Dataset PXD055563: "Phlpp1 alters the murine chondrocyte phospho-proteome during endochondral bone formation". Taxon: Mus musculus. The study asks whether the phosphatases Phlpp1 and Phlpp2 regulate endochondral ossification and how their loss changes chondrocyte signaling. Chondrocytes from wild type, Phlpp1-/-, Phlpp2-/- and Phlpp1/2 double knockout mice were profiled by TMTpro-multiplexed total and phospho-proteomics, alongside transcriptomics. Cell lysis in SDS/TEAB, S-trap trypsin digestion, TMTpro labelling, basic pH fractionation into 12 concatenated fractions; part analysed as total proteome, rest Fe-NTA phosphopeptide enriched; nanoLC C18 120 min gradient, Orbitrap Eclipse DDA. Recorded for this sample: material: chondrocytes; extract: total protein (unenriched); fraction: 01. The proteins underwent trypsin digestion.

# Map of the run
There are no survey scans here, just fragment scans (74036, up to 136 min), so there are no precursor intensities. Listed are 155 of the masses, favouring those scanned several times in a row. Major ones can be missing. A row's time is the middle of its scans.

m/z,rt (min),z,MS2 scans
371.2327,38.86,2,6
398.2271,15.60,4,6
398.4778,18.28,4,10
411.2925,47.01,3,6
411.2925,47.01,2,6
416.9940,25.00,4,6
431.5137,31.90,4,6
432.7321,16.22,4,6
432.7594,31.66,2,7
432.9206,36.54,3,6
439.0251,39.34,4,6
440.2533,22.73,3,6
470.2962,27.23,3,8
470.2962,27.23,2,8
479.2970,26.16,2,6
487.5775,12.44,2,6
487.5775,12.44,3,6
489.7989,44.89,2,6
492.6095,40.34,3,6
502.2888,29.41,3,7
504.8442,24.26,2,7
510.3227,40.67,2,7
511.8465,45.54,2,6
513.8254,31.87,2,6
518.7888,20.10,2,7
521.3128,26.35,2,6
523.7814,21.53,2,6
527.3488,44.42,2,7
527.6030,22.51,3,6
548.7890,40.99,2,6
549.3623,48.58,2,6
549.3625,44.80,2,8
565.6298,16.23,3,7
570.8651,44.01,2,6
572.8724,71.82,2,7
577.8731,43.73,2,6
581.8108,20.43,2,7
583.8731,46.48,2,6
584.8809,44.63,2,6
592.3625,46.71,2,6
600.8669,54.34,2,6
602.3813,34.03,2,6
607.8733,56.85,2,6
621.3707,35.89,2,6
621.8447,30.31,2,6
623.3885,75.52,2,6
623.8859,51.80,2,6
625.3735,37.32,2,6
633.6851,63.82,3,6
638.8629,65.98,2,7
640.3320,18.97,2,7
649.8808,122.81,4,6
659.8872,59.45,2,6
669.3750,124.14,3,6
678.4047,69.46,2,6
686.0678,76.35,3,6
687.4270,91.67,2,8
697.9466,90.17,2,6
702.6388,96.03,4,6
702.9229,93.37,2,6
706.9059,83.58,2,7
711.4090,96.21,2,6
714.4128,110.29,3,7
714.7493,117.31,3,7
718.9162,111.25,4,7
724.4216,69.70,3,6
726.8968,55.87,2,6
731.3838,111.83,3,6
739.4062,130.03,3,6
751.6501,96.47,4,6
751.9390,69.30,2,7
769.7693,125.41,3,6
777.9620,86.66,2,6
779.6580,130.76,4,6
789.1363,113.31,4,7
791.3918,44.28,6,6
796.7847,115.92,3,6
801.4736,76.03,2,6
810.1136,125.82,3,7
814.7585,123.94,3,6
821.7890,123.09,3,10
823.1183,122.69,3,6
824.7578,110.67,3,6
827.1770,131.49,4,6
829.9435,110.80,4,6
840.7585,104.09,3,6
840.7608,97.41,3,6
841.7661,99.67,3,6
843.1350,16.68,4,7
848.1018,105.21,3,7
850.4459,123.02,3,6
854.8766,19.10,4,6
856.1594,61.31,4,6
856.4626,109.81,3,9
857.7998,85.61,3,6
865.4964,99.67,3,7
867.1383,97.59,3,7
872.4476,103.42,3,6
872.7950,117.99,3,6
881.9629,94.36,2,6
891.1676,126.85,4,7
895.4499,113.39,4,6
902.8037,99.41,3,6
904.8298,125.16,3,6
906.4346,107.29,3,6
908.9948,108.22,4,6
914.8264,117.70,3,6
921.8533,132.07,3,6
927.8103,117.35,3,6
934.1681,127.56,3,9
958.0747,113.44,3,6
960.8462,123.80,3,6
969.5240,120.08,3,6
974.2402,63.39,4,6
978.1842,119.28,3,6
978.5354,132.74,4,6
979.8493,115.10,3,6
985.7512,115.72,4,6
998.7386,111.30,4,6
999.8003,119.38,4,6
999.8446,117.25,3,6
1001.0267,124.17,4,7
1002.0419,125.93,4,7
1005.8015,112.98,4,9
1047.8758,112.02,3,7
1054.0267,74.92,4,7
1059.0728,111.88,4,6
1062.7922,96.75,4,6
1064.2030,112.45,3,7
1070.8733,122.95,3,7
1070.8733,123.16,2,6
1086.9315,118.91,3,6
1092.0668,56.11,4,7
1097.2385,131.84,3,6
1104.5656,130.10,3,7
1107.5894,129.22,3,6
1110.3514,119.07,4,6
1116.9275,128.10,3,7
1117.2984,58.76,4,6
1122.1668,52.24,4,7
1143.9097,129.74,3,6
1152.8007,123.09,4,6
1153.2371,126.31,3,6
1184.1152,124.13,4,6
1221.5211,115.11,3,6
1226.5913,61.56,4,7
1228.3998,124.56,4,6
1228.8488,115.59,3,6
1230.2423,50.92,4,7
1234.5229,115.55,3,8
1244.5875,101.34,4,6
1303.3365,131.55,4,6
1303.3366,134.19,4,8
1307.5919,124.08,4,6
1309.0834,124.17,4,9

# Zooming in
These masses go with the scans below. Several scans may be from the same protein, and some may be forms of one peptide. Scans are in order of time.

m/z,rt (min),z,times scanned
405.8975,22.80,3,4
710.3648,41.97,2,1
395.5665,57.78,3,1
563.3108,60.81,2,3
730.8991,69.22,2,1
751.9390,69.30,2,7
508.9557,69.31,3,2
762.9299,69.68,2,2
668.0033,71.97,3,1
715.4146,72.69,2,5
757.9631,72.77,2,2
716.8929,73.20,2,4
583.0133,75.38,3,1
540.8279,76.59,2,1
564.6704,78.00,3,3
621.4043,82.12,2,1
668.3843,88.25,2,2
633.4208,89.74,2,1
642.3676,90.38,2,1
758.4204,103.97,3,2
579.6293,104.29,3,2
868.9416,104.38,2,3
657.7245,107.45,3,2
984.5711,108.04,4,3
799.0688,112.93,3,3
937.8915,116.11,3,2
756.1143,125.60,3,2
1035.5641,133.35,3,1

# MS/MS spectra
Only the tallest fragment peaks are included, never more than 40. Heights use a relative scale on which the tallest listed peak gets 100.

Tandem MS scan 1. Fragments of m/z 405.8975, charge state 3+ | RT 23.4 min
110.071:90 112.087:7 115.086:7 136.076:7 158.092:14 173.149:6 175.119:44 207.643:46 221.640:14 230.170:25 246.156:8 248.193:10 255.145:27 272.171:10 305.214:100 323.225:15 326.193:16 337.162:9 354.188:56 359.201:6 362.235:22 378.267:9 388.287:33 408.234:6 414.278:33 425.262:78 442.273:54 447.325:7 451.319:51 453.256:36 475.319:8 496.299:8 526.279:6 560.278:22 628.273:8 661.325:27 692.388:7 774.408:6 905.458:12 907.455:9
Interpreted peaks:
305.214,cleaved tag
110.071,imm(H)
442.273,b1+
175.119,y1+
414.278,a1+
661.325,y6+
255.145,y2-NH3+
560.278,y5+
158.092,y1-NH3+
221.640,b1++
272.171,y2+
112.087,imm(R-NH3)
774.408,y7+
359.201,y3+
Peptide matches:
1. [TMTpro]-HLTSNSPR (0.99)
Source protein: Junction plakoglobin (Jup, Q02257)

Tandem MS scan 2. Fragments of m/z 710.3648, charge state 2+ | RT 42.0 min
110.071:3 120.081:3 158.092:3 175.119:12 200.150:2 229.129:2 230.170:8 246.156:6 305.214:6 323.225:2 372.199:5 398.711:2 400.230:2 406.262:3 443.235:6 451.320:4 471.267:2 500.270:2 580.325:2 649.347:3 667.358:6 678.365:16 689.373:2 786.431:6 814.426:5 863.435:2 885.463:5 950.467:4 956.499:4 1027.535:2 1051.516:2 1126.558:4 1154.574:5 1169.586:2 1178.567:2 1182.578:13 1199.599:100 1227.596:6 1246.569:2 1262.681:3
Interpreted peaks:
678.365,parent-CH4SO++
175.119,y1+
305.214,cleaved tag
667.358,b4+
786.431,a5+
246.156,y2+
1227.596,b10-H2O+
885.463,b6+
814.426,b5+
950.467,y10-CH4SO+
956.499,b7+
120.081,imm(F)
158.092,y1-NH3+
406.262,b1+
649.347,b4-H2O+
863.435,y9-CH4SO+
580.325,b3+
400.230,y4-CH4SO+
1027.535,b8+
229.129,y2-NH3+
689.373,y7-CH4SO+
471.267,y5-CH4SO+
Peptide matches:
1. [TMTpro]-TSSSFAAAM[Oxidation]AR (0.99)
Source protein: Multifunctional protein CAD (Cad, B2RQC6)

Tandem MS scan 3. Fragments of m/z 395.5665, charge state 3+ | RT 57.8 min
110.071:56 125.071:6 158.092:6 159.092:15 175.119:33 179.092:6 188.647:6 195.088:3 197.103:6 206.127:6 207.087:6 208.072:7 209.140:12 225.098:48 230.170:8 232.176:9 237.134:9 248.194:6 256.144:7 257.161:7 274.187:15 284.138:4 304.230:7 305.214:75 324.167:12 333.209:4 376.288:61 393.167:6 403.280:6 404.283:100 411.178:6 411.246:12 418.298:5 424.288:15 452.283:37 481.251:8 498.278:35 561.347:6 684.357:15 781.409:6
Interpreted peaks:
404.283,b1+
305.214,cleaved tag
376.288,a1+
110.071,imm(H)
225.098,SH internal
498.278,y4+
175.119,y1+
684.357,y5+
159.092,imm(W)
274.187,y2+
324.167,SHV internal
411.246,y3+
209.140,HV-CO internal
237.134,HV internal
481.251,y4-NH3+
256.144,PW-CO internal
257.161,y2-NH3+
207.087,SH-H2O internal
158.092,y1-NH3+
197.103,SH-CO internal
781.409,y6+
411.178,WSH internal
393.167,WSH-H2O internal
206.127,y3++
284.138,PW internal
Peptide matches:
1. [TMTpro]-VPWSHVR (0.99)
Source protein: Probable aminopeptidase NPEPL1 (Npepl1, Q6NSR8)

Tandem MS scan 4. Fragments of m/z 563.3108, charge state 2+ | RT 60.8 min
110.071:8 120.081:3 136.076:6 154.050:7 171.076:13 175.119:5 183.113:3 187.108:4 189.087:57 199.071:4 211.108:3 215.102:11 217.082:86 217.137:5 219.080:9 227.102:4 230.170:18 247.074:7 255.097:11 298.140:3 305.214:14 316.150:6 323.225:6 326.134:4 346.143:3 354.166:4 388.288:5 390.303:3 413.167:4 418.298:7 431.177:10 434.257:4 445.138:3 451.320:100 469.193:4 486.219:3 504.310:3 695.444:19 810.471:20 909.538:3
Interpreted peaks:
451.320,y1+
217.082,b2+
189.087,a2+
810.471,y4+
695.444,y3+
305.214,cleaved tag
215.102,VD internal
431.177,b4+
219.080,DM-CO internal
247.074,DM internal
316.150,b3+
413.167,b4-H2O+
199.071,b2-H2O+
187.108,VD-CO internal
298.140,b3-H2O+
909.538,y5+
346.143,VDM internal
Peptide matches:
1. SEVDMLK[TMTpro] (0.90)
Source protein: Annexin A2 (Anxa2, P07356)

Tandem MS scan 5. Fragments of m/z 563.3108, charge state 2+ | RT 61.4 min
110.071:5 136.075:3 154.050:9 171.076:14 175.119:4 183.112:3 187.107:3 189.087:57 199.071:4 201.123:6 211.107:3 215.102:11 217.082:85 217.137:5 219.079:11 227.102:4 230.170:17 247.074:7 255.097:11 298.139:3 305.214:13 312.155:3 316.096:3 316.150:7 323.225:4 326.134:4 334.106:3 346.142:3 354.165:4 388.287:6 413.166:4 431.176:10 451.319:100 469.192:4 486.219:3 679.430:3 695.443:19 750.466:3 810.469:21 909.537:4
The same precursor as scan 4. Recurring here: that scan's b2+, b3+, b4+, y1+, y3+, y4+ and y5+.
Interpreted peaks:
451.319,y1+
217.082,b2+
189.087,a2+
810.469,y4+
695.443,y3+
305.214,cleaved tag
219.079,DM-CO internal
215.102,VD internal
431.176,b4+
247.074,DM internal
316.150,b3+
413.166,b4-H2O+
909.537,y5+
199.071,b2-H2O+
187.107,VD-CO internal
346.142,VDM internal
298.139,b3-H2O+
Peptide matches:
1. SEVDMLK[TMTpro] (0.90)
Source protein: Annexin A2 (Anxa2, P07356)

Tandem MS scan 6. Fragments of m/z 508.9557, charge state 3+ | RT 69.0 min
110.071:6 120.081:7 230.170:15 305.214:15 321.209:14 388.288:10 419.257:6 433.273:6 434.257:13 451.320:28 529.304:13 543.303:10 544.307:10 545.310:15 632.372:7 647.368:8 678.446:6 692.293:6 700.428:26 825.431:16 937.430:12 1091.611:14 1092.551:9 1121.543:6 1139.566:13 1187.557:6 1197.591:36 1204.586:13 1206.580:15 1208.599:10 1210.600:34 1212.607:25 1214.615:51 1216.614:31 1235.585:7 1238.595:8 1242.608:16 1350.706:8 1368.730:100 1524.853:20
Interpreted peaks:
451.320,y1+
1524.853,parent+
305.214,cleaved tag
1091.611,y7+
434.257,b1+
678.446,y4+
Peptide matches:
1. [TMTpro]-ELYDAGVK[TMTpro] with a sodium ion in place of a proton (+21.982 Da) (unlocalised) (0.40)
2. another sequence or form (0.60)
Source protein: Annexin A2 (Anxa2, P07356), if the peptide is right

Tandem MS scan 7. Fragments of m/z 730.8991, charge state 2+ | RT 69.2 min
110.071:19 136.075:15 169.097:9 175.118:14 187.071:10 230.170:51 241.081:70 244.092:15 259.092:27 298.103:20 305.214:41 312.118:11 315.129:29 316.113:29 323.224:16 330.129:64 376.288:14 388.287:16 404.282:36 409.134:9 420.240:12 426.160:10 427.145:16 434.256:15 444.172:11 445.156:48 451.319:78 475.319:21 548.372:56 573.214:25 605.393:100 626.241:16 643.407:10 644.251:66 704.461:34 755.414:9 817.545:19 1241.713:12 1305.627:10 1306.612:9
Interpreted peaks:
605.393,y3+
451.319,y1+
241.081,b2-H2O+
644.251,b6+
330.129,b3+
548.372,y2+
445.156,b4+
305.214,cleaved tag
704.461,y4+
316.113,EAD internal
315.129,ADQ internal
259.092,b2+
573.214,b5+
298.103,EAD-H2O internal
817.545,y5+
626.241,b6-H2O+
427.145,b4-H2O+
244.092,DQ internal
312.118,b3-H2O+
444.172,EADQ internal
187.071,AD internal
Peptide matches:
1. [Acetyl]-SEADQALVGPK[TMTpro] (0.99)
Source protein: General transcription factor 3C polypeptide 4 (Gtf3c4, Q8BMQ2)

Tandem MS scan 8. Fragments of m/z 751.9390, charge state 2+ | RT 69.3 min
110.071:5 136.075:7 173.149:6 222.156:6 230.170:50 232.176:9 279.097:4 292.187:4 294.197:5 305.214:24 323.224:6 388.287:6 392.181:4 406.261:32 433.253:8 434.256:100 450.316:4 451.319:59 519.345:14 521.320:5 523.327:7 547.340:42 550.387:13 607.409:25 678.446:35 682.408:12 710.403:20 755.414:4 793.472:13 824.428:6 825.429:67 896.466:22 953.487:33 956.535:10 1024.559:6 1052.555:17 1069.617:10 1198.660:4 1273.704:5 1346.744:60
Interpreted peaks:
434.256,b1+
825.429,b4+
451.319,y1+
547.340,b2+
678.446,y4+
953.487,b6+
406.261,a1+
607.409,y3+
305.214,cleaved tag
896.466,b5+
710.403,b3+
1052.555,b7+
519.345,a2+
793.472,y5+
550.387,y2+
682.408,a3+
956.535,y6+
1069.617,y7+
136.075,imm(Y)
1024.559,a7+
392.181,LYD internal
279.097,YD internal
Peptide matches:
1. [TMTpro]-ELYDAGVK[TMTpro] (0.99)
Source protein: Annexin A2 (Anxa2, P07356)

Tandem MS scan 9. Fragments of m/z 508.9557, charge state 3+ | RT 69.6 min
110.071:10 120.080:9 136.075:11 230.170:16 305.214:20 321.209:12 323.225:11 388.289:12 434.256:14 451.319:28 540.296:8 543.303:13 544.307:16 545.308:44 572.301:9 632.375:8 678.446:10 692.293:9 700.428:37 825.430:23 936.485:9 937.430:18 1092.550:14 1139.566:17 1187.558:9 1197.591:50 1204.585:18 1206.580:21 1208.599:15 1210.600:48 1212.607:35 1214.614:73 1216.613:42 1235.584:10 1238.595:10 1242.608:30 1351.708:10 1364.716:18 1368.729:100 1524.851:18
Interpreted peaks:
451.319,y1+
305.214,cleaved tag
1524.851,parent+
434.256,b1+
136.075,imm(Y)
678.446,y4+
Peptide matches:
1. [TMTpro]-ELYDAGVK[TMTpro] + a sodium ion in place of a proton (+21.982 Da) (site open) (0.40)
2. another sequence or form (0.60)
Source protein: Annexin A2 (Anxa2, P07356), if the peptide is right

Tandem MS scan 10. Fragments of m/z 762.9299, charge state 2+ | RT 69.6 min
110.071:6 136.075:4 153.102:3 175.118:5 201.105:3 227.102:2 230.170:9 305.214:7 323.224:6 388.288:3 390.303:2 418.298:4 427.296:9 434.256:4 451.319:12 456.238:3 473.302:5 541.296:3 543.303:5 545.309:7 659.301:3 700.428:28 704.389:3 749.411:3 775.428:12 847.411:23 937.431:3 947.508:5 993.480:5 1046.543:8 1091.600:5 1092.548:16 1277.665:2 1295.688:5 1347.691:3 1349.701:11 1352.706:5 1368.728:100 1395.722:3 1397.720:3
Interpreted peaks:
847.411,b4+
451.319,y1+
305.214,cleaved tag
1091.600,y7+
434.256,b1+
136.075,imm(Y)
Peptide matches:
1. [TMTpro]-ELYDAGVK[TMTpro] with a sodium ion in place of a proton (+21.982 Da); the site is not settled (0.35)
2. another sequence or form (0.65)
Source protein: Annexin A2 (Anxa2, P07356), if the peptide is right

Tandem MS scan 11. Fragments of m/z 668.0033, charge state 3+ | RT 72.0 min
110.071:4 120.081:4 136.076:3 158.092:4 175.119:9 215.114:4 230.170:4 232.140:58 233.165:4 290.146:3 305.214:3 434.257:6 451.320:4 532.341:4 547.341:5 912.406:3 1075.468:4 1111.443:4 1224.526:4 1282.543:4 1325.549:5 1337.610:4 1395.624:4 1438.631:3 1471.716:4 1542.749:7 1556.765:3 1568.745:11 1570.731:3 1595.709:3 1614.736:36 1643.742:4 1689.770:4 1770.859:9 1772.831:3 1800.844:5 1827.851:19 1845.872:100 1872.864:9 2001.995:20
Interpreted peaks: nothing assigned
Peptide matches: unassigned

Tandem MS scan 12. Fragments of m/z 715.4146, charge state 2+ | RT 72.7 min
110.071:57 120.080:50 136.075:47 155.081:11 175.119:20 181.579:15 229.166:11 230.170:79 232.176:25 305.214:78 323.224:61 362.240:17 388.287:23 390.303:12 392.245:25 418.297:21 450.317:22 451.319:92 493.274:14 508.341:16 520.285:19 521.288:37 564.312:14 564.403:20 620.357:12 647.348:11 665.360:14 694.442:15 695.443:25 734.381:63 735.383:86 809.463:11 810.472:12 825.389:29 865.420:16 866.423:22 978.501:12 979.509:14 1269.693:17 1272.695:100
Relative to scan 4, this peptide measures about 304.21 Da heavier. Shared peaks include that scan's y1+, y3+ and y4+. Moved by the same mass: that scan's b2+ to 521.288, b3+ to 620.357, b4+ to 735.383.
Interpreted peaks:
451.319,y1+
735.383,b4+
305.214,cleaved tag
521.288,b2+
695.443,y3+
392.245,b1+
866.423,b5+
564.403,y2+
979.509,b6+
620.357,b3+
810.472,y4+
Peptide matches:
1. [TMTpro]-SEVDMLK[TMTpro] (0.99)
Source protein: Annexin A2 (Anxa2, P07356)

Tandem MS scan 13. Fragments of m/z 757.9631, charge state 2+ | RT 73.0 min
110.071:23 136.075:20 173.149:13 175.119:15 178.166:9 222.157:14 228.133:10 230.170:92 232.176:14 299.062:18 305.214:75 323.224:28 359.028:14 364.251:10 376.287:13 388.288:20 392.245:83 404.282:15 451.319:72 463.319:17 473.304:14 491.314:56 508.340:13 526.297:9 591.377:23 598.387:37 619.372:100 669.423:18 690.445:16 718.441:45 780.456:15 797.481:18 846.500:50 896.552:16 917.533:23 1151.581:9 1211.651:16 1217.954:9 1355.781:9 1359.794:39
Interpreted peaks: nothing assigned
Peptide matches: not identified

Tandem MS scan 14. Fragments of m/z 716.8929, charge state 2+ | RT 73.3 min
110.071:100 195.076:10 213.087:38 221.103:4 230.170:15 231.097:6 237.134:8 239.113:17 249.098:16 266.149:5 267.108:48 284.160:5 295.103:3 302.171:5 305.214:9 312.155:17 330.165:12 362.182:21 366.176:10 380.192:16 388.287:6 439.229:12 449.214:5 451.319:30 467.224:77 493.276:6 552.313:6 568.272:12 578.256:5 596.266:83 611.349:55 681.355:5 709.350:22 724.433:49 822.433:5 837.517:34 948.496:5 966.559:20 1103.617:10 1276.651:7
Interpreted peaks:
110.071,imm(H)
596.266,b5+
467.224,b4+
611.349,y2+
724.433,y3+
267.108,HE internal
213.087,b2-H2O+
837.517,y4+
451.319,y1+
709.350,b6+
362.182,HEI-H2O internal
966.559,y5+
312.155,b3-H2O+
239.113,HE-CO internal
380.192,HEI internal
249.098,HE-H2O internal
439.229,a4+
330.165,b3+
568.272,a5+
366.176,VHE internal
1103.617,y6+
305.214,cleaved tag
237.134,VH internal
231.097,b2+
552.313,y6++
493.276,HEIL internal
302.171,a3+
578.256,b5-H2O+
822.433,b7+
449.214,b4-H2O+
681.355,a6+
Peptide matches:
1. [Acetyl]-STVHEILC[Carbamidomethyl]K[TMTpro] (0.99)
Source protein: Annexin A2 (Anxa2, P07356)

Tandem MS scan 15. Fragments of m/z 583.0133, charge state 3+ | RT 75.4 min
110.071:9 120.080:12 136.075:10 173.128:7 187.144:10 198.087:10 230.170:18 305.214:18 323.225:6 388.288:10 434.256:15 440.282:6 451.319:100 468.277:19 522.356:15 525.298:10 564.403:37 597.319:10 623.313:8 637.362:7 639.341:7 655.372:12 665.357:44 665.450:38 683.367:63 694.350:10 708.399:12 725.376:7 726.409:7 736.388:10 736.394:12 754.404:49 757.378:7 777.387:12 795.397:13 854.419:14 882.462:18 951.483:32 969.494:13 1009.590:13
Interpreted peaks:
451.319,y1+
683.367,b4+
754.404,b5+
665.357,b4-H2O+
665.450,y3+
564.403,y2+
951.483,b7-H2O+
468.277,b1+
305.214,cleaved tag
882.462,b6+
969.494,b7+
736.394,b5-H2O+
655.372,a4+
136.075,imm(Y)
525.298,b2+
726.409,a5+
440.282,a1+
Peptide matches:
1. [TMTpro]-YGGTAQSLTLK[TMTpro] (0.99)
Source protein: AP-2 complex subunit alpha-1 (Ap2a1, P17426)

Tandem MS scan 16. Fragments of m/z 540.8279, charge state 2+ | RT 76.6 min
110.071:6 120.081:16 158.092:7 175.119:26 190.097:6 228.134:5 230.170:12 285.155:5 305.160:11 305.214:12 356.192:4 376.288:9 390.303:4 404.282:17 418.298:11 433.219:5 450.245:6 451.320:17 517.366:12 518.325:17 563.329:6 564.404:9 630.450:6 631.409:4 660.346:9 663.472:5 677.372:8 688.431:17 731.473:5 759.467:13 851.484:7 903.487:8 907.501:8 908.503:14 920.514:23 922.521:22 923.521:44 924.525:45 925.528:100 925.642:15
Interpreted peaks:
175.119,y1+
404.282,b1+
518.325,b2+
688.431,b4+
120.081,imm(F)
759.467,b5+
305.214,cleaved tag
305.160,y2-NH3+
660.346,y6-NH3+
376.288,a1+
677.372,y6+
158.092,y1-NH3+
563.329,y5+
450.245,y4+
285.155,NLG internal
731.473,a5+
433.219,y4-NH3+
356.192,NLGA internal
631.409,b3+
Peptide matches:
1. [TMTpro]-VNLGAFR (0.99)
Source protein: COP9 signalosome complex subunit 5 (Cops5, O35864)

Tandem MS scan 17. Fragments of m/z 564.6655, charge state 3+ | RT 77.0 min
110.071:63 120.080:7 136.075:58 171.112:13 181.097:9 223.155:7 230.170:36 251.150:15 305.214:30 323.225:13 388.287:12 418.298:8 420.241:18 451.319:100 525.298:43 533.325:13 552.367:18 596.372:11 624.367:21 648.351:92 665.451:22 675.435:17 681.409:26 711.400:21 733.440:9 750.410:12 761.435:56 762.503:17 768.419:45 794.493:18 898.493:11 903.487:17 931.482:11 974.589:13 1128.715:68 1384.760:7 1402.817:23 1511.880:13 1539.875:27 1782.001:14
Interpreted peaks:
451.319,y1+
648.351,b3+
110.071,imm(H)
761.435,b4+
305.214,cleaved tag
681.409,y3+
420.241,b1+
552.367,y2+
794.493,y4+
251.150,LH internal
533.325,b2+
898.493,b5+
733.440,a4+
223.155,LH-CO internal
Peptide matches:
1. [TMTpro]-DIDLHLETK[TMTpro] (0.99)
Source protein: Transmembrane protein 161B (Tmem161b, Q8C2L6)

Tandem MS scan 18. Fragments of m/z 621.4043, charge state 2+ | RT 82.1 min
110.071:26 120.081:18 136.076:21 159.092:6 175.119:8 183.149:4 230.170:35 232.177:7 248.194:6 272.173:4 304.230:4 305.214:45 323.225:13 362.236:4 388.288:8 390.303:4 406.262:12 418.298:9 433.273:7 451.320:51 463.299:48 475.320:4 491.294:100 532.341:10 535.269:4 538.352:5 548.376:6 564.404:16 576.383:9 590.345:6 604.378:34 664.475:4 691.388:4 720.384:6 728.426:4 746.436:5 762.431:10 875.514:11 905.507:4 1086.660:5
Interpreted peaks: nothing assigned
Peptide matches: unidentified

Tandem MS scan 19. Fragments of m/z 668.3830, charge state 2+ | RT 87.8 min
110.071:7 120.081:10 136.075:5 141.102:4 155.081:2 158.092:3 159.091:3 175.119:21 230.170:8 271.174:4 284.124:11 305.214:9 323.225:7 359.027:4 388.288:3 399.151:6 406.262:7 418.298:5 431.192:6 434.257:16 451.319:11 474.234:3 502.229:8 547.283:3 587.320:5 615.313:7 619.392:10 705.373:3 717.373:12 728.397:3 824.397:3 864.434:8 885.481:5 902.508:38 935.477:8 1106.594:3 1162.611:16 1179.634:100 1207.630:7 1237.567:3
Interpreted peaks:
902.508,y8+
175.119,y1+
434.257,b1+
717.373,b4+
284.124,PGE internal
619.392,y5+
120.081,imm(F)
305.214,cleaved tag
502.229,PGEFA internal
864.434,b5+
935.477,b6+
615.313,PGEFAL internal
406.262,a1+
431.192,PGEF internal
885.481,y8-NH3+
271.174,y2-NH3+
158.092,y1-NH3+
Peptide matches:
1. [TMTpro]-EPGEFALLR (0.99)
Source protein: Beta-1,4-glucuronyltransferase 1 (B4gat1, Q8BWP8)

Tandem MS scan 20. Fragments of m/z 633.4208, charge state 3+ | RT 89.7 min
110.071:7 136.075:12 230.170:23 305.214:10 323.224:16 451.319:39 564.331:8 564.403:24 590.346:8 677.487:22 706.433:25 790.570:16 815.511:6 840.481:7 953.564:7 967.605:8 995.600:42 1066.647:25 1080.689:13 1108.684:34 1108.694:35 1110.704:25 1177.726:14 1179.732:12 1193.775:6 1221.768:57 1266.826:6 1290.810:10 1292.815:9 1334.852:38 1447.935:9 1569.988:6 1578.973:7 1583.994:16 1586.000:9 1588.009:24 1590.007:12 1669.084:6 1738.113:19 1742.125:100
Interpreted peaks:
1221.768,b5+
995.600,b3+
451.319,y1+
1334.852,b6+
1108.684,b4+
564.403,y2+
677.487,y3+
790.570,y4+
1080.689,a4+
305.214,cleaved tag
1447.935,b7+
967.605,a3+
1193.775,a5+
Peptide matches:
1. [TMTpro]-K[TMTpro]EEILLIK[TMTpro] (0.98)
Source protein: Multifunctional protein CAD (Cad, B2RQC6)

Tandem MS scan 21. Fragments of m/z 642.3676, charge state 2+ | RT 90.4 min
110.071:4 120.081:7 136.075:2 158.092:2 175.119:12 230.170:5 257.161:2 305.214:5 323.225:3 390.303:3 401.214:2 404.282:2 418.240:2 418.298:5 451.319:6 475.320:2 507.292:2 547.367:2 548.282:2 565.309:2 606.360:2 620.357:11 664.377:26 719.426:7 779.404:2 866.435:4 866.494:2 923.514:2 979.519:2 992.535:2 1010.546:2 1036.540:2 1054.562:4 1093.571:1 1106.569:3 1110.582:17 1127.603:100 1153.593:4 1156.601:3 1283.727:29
Interpreted peaks:
1283.727,parent+
664.377,y6+
175.119,y1+
620.357,b3+
719.426,b4+
120.081,imm(F)
305.214,cleaved tag
418.298,b1+
866.435,y8+
390.303,a1+
565.309,y5+
401.214,y4-NH3+
158.092,y1-NH3+
1010.546,b7+
992.535,b7-H2O+
418.240,y4+
923.514,b6+
548.282,y5-NH3+
866.494,b5+
257.161,y2-NH3+
779.404,y7+
Peptide matches:
1. [TMTpro]-LSDVFGSVR (0.99)
Source protein: General transcription factor 3C polypeptide 4 (Gtf3c4, Q8BMQ2)

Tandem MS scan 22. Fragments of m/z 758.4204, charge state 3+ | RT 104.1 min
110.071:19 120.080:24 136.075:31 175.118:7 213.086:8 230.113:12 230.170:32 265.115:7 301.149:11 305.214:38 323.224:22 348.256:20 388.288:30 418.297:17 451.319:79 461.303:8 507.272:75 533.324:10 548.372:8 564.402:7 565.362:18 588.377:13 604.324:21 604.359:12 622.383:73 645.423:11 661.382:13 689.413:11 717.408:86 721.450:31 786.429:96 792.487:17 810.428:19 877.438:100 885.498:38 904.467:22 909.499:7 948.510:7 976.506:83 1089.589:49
Interpreted peaks:
877.438,b5+
717.408,b4+
976.506,b6+
451.319,y1+
507.272,b2+
622.383,y3+
1089.589,b7+
305.214,cleaved tag
136.075,imm(Y)
721.450,y4+
604.324,b3+
565.362,y2+
792.487,y5+
230.113,TQ internal
689.413,a4+
301.149,TQA internal
213.086,DP internal
265.115,YT internal
948.510,a6+
Peptide matches:
1. [TMTpro]-SDPIC[Carbamidomethyl]VLYTQAVGNK[TMTpro] (0.99)
Source protein: Copine-8 (Cpne8, Q9DC53)

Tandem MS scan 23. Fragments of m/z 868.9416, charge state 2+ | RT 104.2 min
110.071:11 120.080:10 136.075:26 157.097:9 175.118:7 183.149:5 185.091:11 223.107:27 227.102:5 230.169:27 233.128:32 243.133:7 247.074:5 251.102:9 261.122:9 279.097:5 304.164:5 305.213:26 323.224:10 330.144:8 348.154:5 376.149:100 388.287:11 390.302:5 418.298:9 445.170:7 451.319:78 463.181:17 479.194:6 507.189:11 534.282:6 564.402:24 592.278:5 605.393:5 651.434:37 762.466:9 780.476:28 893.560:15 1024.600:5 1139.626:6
Interpreted peaks:
376.149,PYD internal
451.319,y1+
651.434,y3+
233.128,PY-CO internal
780.476,y4+
223.107,a2+
305.213,cleaved tag
136.075,imm(Y)
564.402,y2+
463.181,SPYD internal
893.560,y5+
507.189,PYDM internal
185.091,SP internal
261.122,PY internal
762.466,y4-H2O+
157.097,SP-CO internal
251.102,b2+
330.144,YSP-H2O internal
243.133,LE internal
1139.626,y7+
348.154,YSP internal
1024.600,y6+
279.097,YD internal
247.074,DM internal
Peptide matches:
1. SYSPYDMLESIK[TMTpro] (0.98)
Source protein: Annexin A2 (Anxa2, P07356)

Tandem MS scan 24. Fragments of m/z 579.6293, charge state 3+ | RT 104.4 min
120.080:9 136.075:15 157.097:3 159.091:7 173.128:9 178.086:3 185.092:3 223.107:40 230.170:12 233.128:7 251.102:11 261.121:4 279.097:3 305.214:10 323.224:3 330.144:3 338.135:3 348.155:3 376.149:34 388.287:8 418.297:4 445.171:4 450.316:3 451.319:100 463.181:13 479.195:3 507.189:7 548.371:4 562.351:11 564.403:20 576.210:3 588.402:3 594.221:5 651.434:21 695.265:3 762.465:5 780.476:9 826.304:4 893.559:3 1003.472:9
Same neutral mass as scan 23, at another charge and at about the same time. Shared peaks include scan 23's b2+, y1+, y2+, y3+, y4+ and y5+.
Interpreted peaks:
451.319,y1+
223.107,a2+
376.149,PYD internal
651.434,y3+
564.403,y2+
136.075,imm(Y)
463.181,SPYD internal
251.102,b2+
305.214,cleaved tag
780.476,y4+
233.128,PY-CO internal
507.189,PYDM internal
762.465,y4-H2O+
826.304,b7-H2O+
261.121,PY internal
695.265,b6-H2O+
279.097,YD internal
338.135,b3+
330.144,YSP-H2O internal
185.092,SP internal
157.097,SP-CO internal
893.559,y5+
348.155,YSP internal
Peptide matches:
1. SYSPYDMLESIK[TMTpro] (0.99)
Source protein: Annexin A2 (Anxa2, P07356)

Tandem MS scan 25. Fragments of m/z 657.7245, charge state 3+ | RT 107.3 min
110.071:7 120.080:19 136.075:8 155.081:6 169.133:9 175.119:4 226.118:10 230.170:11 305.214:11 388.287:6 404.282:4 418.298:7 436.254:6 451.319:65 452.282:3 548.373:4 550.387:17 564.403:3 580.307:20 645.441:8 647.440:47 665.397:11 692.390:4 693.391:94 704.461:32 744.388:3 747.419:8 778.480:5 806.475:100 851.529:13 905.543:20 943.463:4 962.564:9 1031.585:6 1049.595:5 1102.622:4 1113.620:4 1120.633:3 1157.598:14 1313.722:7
Interpreted peaks:
806.475,b5+
693.391,b4+
451.319,y1+
647.440,y3+
704.461,y4+
905.543,b6+
580.307,b3+
120.080,imm(F)
550.387,y2+
851.529,y5+
305.214,cleaved tag
665.397,a4+
962.564,b7+
436.254,b1+
1031.585,b8-H2O+
155.081,GP internal
1049.595,b8+
778.480,a5+
1102.622,b9-H2O+
1120.633,b9+
Peptide matches:
1. [TMTpro]-MSGLIVGSAFGPVK[TMTpro] (0.99)
Source protein: General transcription factor 3C polypeptide 4 (Gtf3c4, Q8BMQ2)

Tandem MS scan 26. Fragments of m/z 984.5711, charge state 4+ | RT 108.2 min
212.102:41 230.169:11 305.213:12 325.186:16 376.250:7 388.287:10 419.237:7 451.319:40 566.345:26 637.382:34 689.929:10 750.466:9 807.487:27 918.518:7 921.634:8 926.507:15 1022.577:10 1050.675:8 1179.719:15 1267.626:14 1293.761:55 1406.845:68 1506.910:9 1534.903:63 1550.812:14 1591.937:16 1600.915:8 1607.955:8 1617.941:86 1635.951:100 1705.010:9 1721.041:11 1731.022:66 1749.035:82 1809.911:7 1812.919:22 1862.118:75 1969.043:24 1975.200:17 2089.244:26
Interpreted peaks:
1635.951,b9+
1617.941,b9-H2O+
1749.035,b10+
1862.118,b11+
1406.845,b7+
1731.022,b10-H2O+
1534.903,b8+
1293.761,b6+
212.102,NP internal
451.319,y1+
637.382,y3+
807.487,y5+
566.345,y2+
2089.244,b13+
1975.200,b12+
325.186,INP internal
1179.719,b5+
305.213,cleaved tag
1721.041,a10+
1022.577,y7+
1506.910,a8+
750.466,y4+
1607.955,a9+
921.634,b3+
1050.675,b4+
376.250,b1+
918.518,y6-NH3+
Peptide matches:
1. [TMTpro]-ALK[TMTpro]EENIQTLLINPNIATVQTSQGLADK[TMTpro] (0.99)
Source protein: Multifunctional protein CAD (Cad, B2RQC6)

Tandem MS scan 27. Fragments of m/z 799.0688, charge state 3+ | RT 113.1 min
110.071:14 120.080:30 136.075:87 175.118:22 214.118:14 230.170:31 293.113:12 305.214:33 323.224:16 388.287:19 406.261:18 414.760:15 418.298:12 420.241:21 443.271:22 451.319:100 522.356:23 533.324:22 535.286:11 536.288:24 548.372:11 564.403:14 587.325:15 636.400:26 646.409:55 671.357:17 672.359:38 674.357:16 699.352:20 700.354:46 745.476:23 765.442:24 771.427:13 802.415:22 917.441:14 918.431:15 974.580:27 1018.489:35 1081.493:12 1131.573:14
Interpreted peaks:
451.319,y1+
136.075,imm(Y)
305.214,cleaved tag
636.400,y3+
765.442,y4+
522.356,y2+
918.431,b9+
214.118,b2+
1081.493,b10+
Peptide matches:
1. VNAQAAAYEYMAAYIENAK[TMTpro] (0.90)
Source protein: COP9 signalosome complex subunit 5 (Cops5, O35864)

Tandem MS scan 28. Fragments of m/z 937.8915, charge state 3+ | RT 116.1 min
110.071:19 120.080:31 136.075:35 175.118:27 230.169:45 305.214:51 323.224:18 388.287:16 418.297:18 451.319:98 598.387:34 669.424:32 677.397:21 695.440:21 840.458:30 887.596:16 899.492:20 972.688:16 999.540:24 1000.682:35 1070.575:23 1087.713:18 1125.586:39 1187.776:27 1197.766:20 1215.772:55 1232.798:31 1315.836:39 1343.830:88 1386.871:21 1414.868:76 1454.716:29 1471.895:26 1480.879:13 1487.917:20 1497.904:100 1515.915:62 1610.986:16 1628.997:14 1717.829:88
Interpreted peaks:
1497.904,b11-H2O+
451.319,y1+
1343.830,b9+
1414.868,b10+
1515.915,b11+
1215.772,b8+
305.214,cleaved tag
1315.836,a9+
1000.682,b6+
598.387,y2+
669.424,y3+
120.080,imm(F)
1187.776,a8+
999.540,y6+
1070.575,y7+
1386.871,a10+
1197.766,b8-H2O+
1487.917,a11+
1087.713,b7+
972.688,a6+
1610.986,b12-H2O+
887.596,b5+
1628.997,b12+
Peptide matches:
1. [TMTpro]-RLVTLISQQATLLASNEAFK[TMTpro] (0.99)
Source protein: B-cell receptor-associated protein 31 (Bcap31, Q61335)

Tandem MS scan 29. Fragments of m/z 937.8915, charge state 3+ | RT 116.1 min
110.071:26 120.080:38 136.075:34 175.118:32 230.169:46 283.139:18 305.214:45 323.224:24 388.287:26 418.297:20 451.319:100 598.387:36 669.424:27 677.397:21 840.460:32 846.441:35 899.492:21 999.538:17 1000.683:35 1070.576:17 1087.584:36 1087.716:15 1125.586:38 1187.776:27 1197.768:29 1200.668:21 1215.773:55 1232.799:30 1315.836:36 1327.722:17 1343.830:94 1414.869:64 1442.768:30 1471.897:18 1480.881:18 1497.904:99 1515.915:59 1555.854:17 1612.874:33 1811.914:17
The same precursor as scan 28 and at about the same time. Recurring here: that scan's b9+, b10+, b11+, y1+, y2+, y3+, y6+ and y7+.
Interpreted peaks:
451.319,y1+
1497.904,b11-H2O+
1343.830,b9+
1414.869,b10+
1515.915,b11+
1215.773,b8+
305.214,cleaved tag
120.080,imm(F)
598.387,y2+
1315.836,a9+
1000.683,b6+
1197.768,b8-H2O+
1187.776,a8+
669.424,y3+
999.538,y6+
1070.576,y7+
1087.716,b7+
Peptide matches:
1. [TMTpro]-RLVTLISQQATLLASNEAFK[TMTpro] (0.99)
Source protein: B-cell receptor-associated protein 31 (Bcap31, Q61335)

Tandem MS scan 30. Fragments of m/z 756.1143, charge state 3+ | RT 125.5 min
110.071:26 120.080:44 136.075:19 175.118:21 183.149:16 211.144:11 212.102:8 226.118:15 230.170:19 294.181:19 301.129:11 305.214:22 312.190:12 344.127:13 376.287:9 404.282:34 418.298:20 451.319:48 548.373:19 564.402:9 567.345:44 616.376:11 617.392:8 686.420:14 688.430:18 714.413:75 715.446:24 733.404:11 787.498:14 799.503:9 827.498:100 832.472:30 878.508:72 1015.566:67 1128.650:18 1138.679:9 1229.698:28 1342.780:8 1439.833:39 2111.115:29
Interpreted peaks:
827.498,b4+
714.413,b3+
878.508,y7+
1015.566,y8+
120.080,imm(F)
567.345,b2+
1439.833,y12+
404.282,b1+
1229.698,y10+
110.071,imm(H)
715.446,y6+
305.214,cleaved tag
175.118,y1+
294.181,PIT-H2O internal
136.075,imm(Y)
1128.650,y9+
183.149,LP-CO internal
686.420,a3+
312.190,PIT internal
616.376,y5+
211.144,LP internal
301.129,HY internal
799.503,a4+
1138.679,b7+
376.287,a1+
1342.780,y11+
Peptide matches:
1. [TMTpro]-VYFLPITLHYVTQVIR (0.99)
Source protein: Multifunctional protein CAD (Cad, B2RQC6)

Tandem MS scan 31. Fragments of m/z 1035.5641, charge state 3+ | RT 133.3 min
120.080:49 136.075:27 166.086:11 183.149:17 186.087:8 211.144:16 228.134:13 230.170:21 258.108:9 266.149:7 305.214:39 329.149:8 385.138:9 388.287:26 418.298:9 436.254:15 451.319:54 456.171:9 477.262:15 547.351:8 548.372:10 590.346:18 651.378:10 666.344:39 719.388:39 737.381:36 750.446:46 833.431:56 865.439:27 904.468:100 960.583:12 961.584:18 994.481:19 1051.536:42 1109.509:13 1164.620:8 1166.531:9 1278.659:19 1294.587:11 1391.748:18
Interpreted peaks:
904.468,b6+
833.431,b5+
120.080,imm(F)
1051.536,b7+
305.214,cleaved tag
719.388,b4+
136.075,imm(Y)
1278.659,b9+
1391.748,b10+
590.346,b3+
183.149,PL-CO internal
211.144,PL internal
477.262,b2+
228.134,LN internal
166.086,y1+
329.149,y2+
1164.620,b8+
547.351,NK[TMTpro] internal
186.087,NA internal
Peptide matches:
1. [TMTpro]-GDLENAFLNLVQC[Carbamidomethyl]IQNK[TMTpro]PLYF (0.99)
Source protein: Annexin A2 (Anxa2, P07356)

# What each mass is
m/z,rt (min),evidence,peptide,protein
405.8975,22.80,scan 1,[TMTpro]-HLTSNSPR,Jup
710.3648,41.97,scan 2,[TMTpro]-TSSSFAAAM[Oxidation]AR,Cad
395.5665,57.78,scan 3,[TMTpro]-VPWSHVR,Npepl1
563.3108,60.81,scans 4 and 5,SEVDMLK[TMTpro],Anxa2
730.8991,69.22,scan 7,[Acetyl]-SEADQALVGPK[TMTpro],Gtf3c4
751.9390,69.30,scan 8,[TMTpro]-ELYDAGVK[TMTpro],Anxa2
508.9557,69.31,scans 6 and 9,"[TMTpro]-ELYDAGVK[TMTpro] and a sodium ion in place of a proton (+21.982 Da), position not fixed by the fragments (only a guess)","Anxa2, if the peptide is right"
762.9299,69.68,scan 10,[TMTpro]-ELYDAGVK[TMTpro] + a sodium ion in place of a proton (+21.982 Da) (site open) (only a guess),"Anxa2, if the peptide is right"
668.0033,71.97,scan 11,unknown,-
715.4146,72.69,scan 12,[TMTpro]-SEVDMLK[TMTpro],Anxa2
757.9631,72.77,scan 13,unknown,-
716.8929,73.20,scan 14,[Acetyl]-STVHEILC[Carbamidomethyl]K[TMTpro],Anxa2
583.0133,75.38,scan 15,[TMTpro]-YGGTAQSLTLK[TMTpro],Ap2a1
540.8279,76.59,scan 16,[TMTpro]-VNLGAFR,Cops5
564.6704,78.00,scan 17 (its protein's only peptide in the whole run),[TMTpro]-DIDLHLETK[TMTpro],Tmem161b (rests on one peptide)
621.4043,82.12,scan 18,unknown,-
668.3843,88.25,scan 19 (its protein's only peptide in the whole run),[TMTpro]-EPGEFALLR,B4gat1 (rests on one peptide)
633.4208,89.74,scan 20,[TMTpro]-K[TMTpro]EEILLIK[TMTpro],Cad
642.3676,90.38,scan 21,[TMTpro]-LSDVFGSVR,Gtf3c4
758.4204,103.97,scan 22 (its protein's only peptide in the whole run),[TMTpro]-SDPIC[Carbamidomethyl]VLYTQAVGNK[TMTpro],Cpne8 (rests on one peptide)
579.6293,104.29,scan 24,SYSPYDMLESIK[TMTpro],Anxa2
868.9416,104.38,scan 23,SYSPYDMLESIK[TMTpro],Anxa2
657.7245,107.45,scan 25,[TMTpro]-MSGLIVGSAFGPVK[TMTpro],Gtf3c4
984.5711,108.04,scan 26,[TMTpro]-ALK[TMTpro]EENIQTLLINPNIATVQTSQGLADK[TMTpro],Cad
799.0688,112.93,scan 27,VNAQAAAYEYMAAYIENAK[TMTpro],Cops5
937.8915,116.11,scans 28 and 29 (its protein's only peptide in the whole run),[TMTpro]-RLVTLISQQATLLASNEAFK[TMTpro],Bcap31 (rests on one peptide)
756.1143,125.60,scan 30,[TMTpro]-VYFLPITLHYVTQVIR,Cad
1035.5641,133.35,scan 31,[TMTpro]-GDLENAFLNLVQC[Carbamidomethyl]IQNK[TMTpro]PLYF,Anxa2

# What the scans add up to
- Scans 2, 20, 26 and 30: 4 peptides of Multifunctional protein CAD (Cad, B2RQC6). These scans cover residues 422-465, 1618-1625 and 1976-1986 of its 2225 residues.
- Scans 4, 5, 8, 12, 14, 23, 24 and 31: 5 peptides of Annexin A2 (Anxa2, P07356). These scans cover residues 2-10, 197-204, 234-245, 250-270 and 296-302 of its 339 residues. Scans 6, 9 and 10 may belong here too.
- Scans 7, 21 and 25: 3 peptides of General transcription factor 3C polypeptide 4 (Gtf3c4, Q8BMQ2). These scans cover residues 2-12, 324-337 and 464-472 of its 817 residues.
- Scans 16 and 27: 2 peptides of COP9 signalosome complex subunit 5 (Cops5, O35864). These scans cover residues 107-125 and 181-187 of its 334 residues.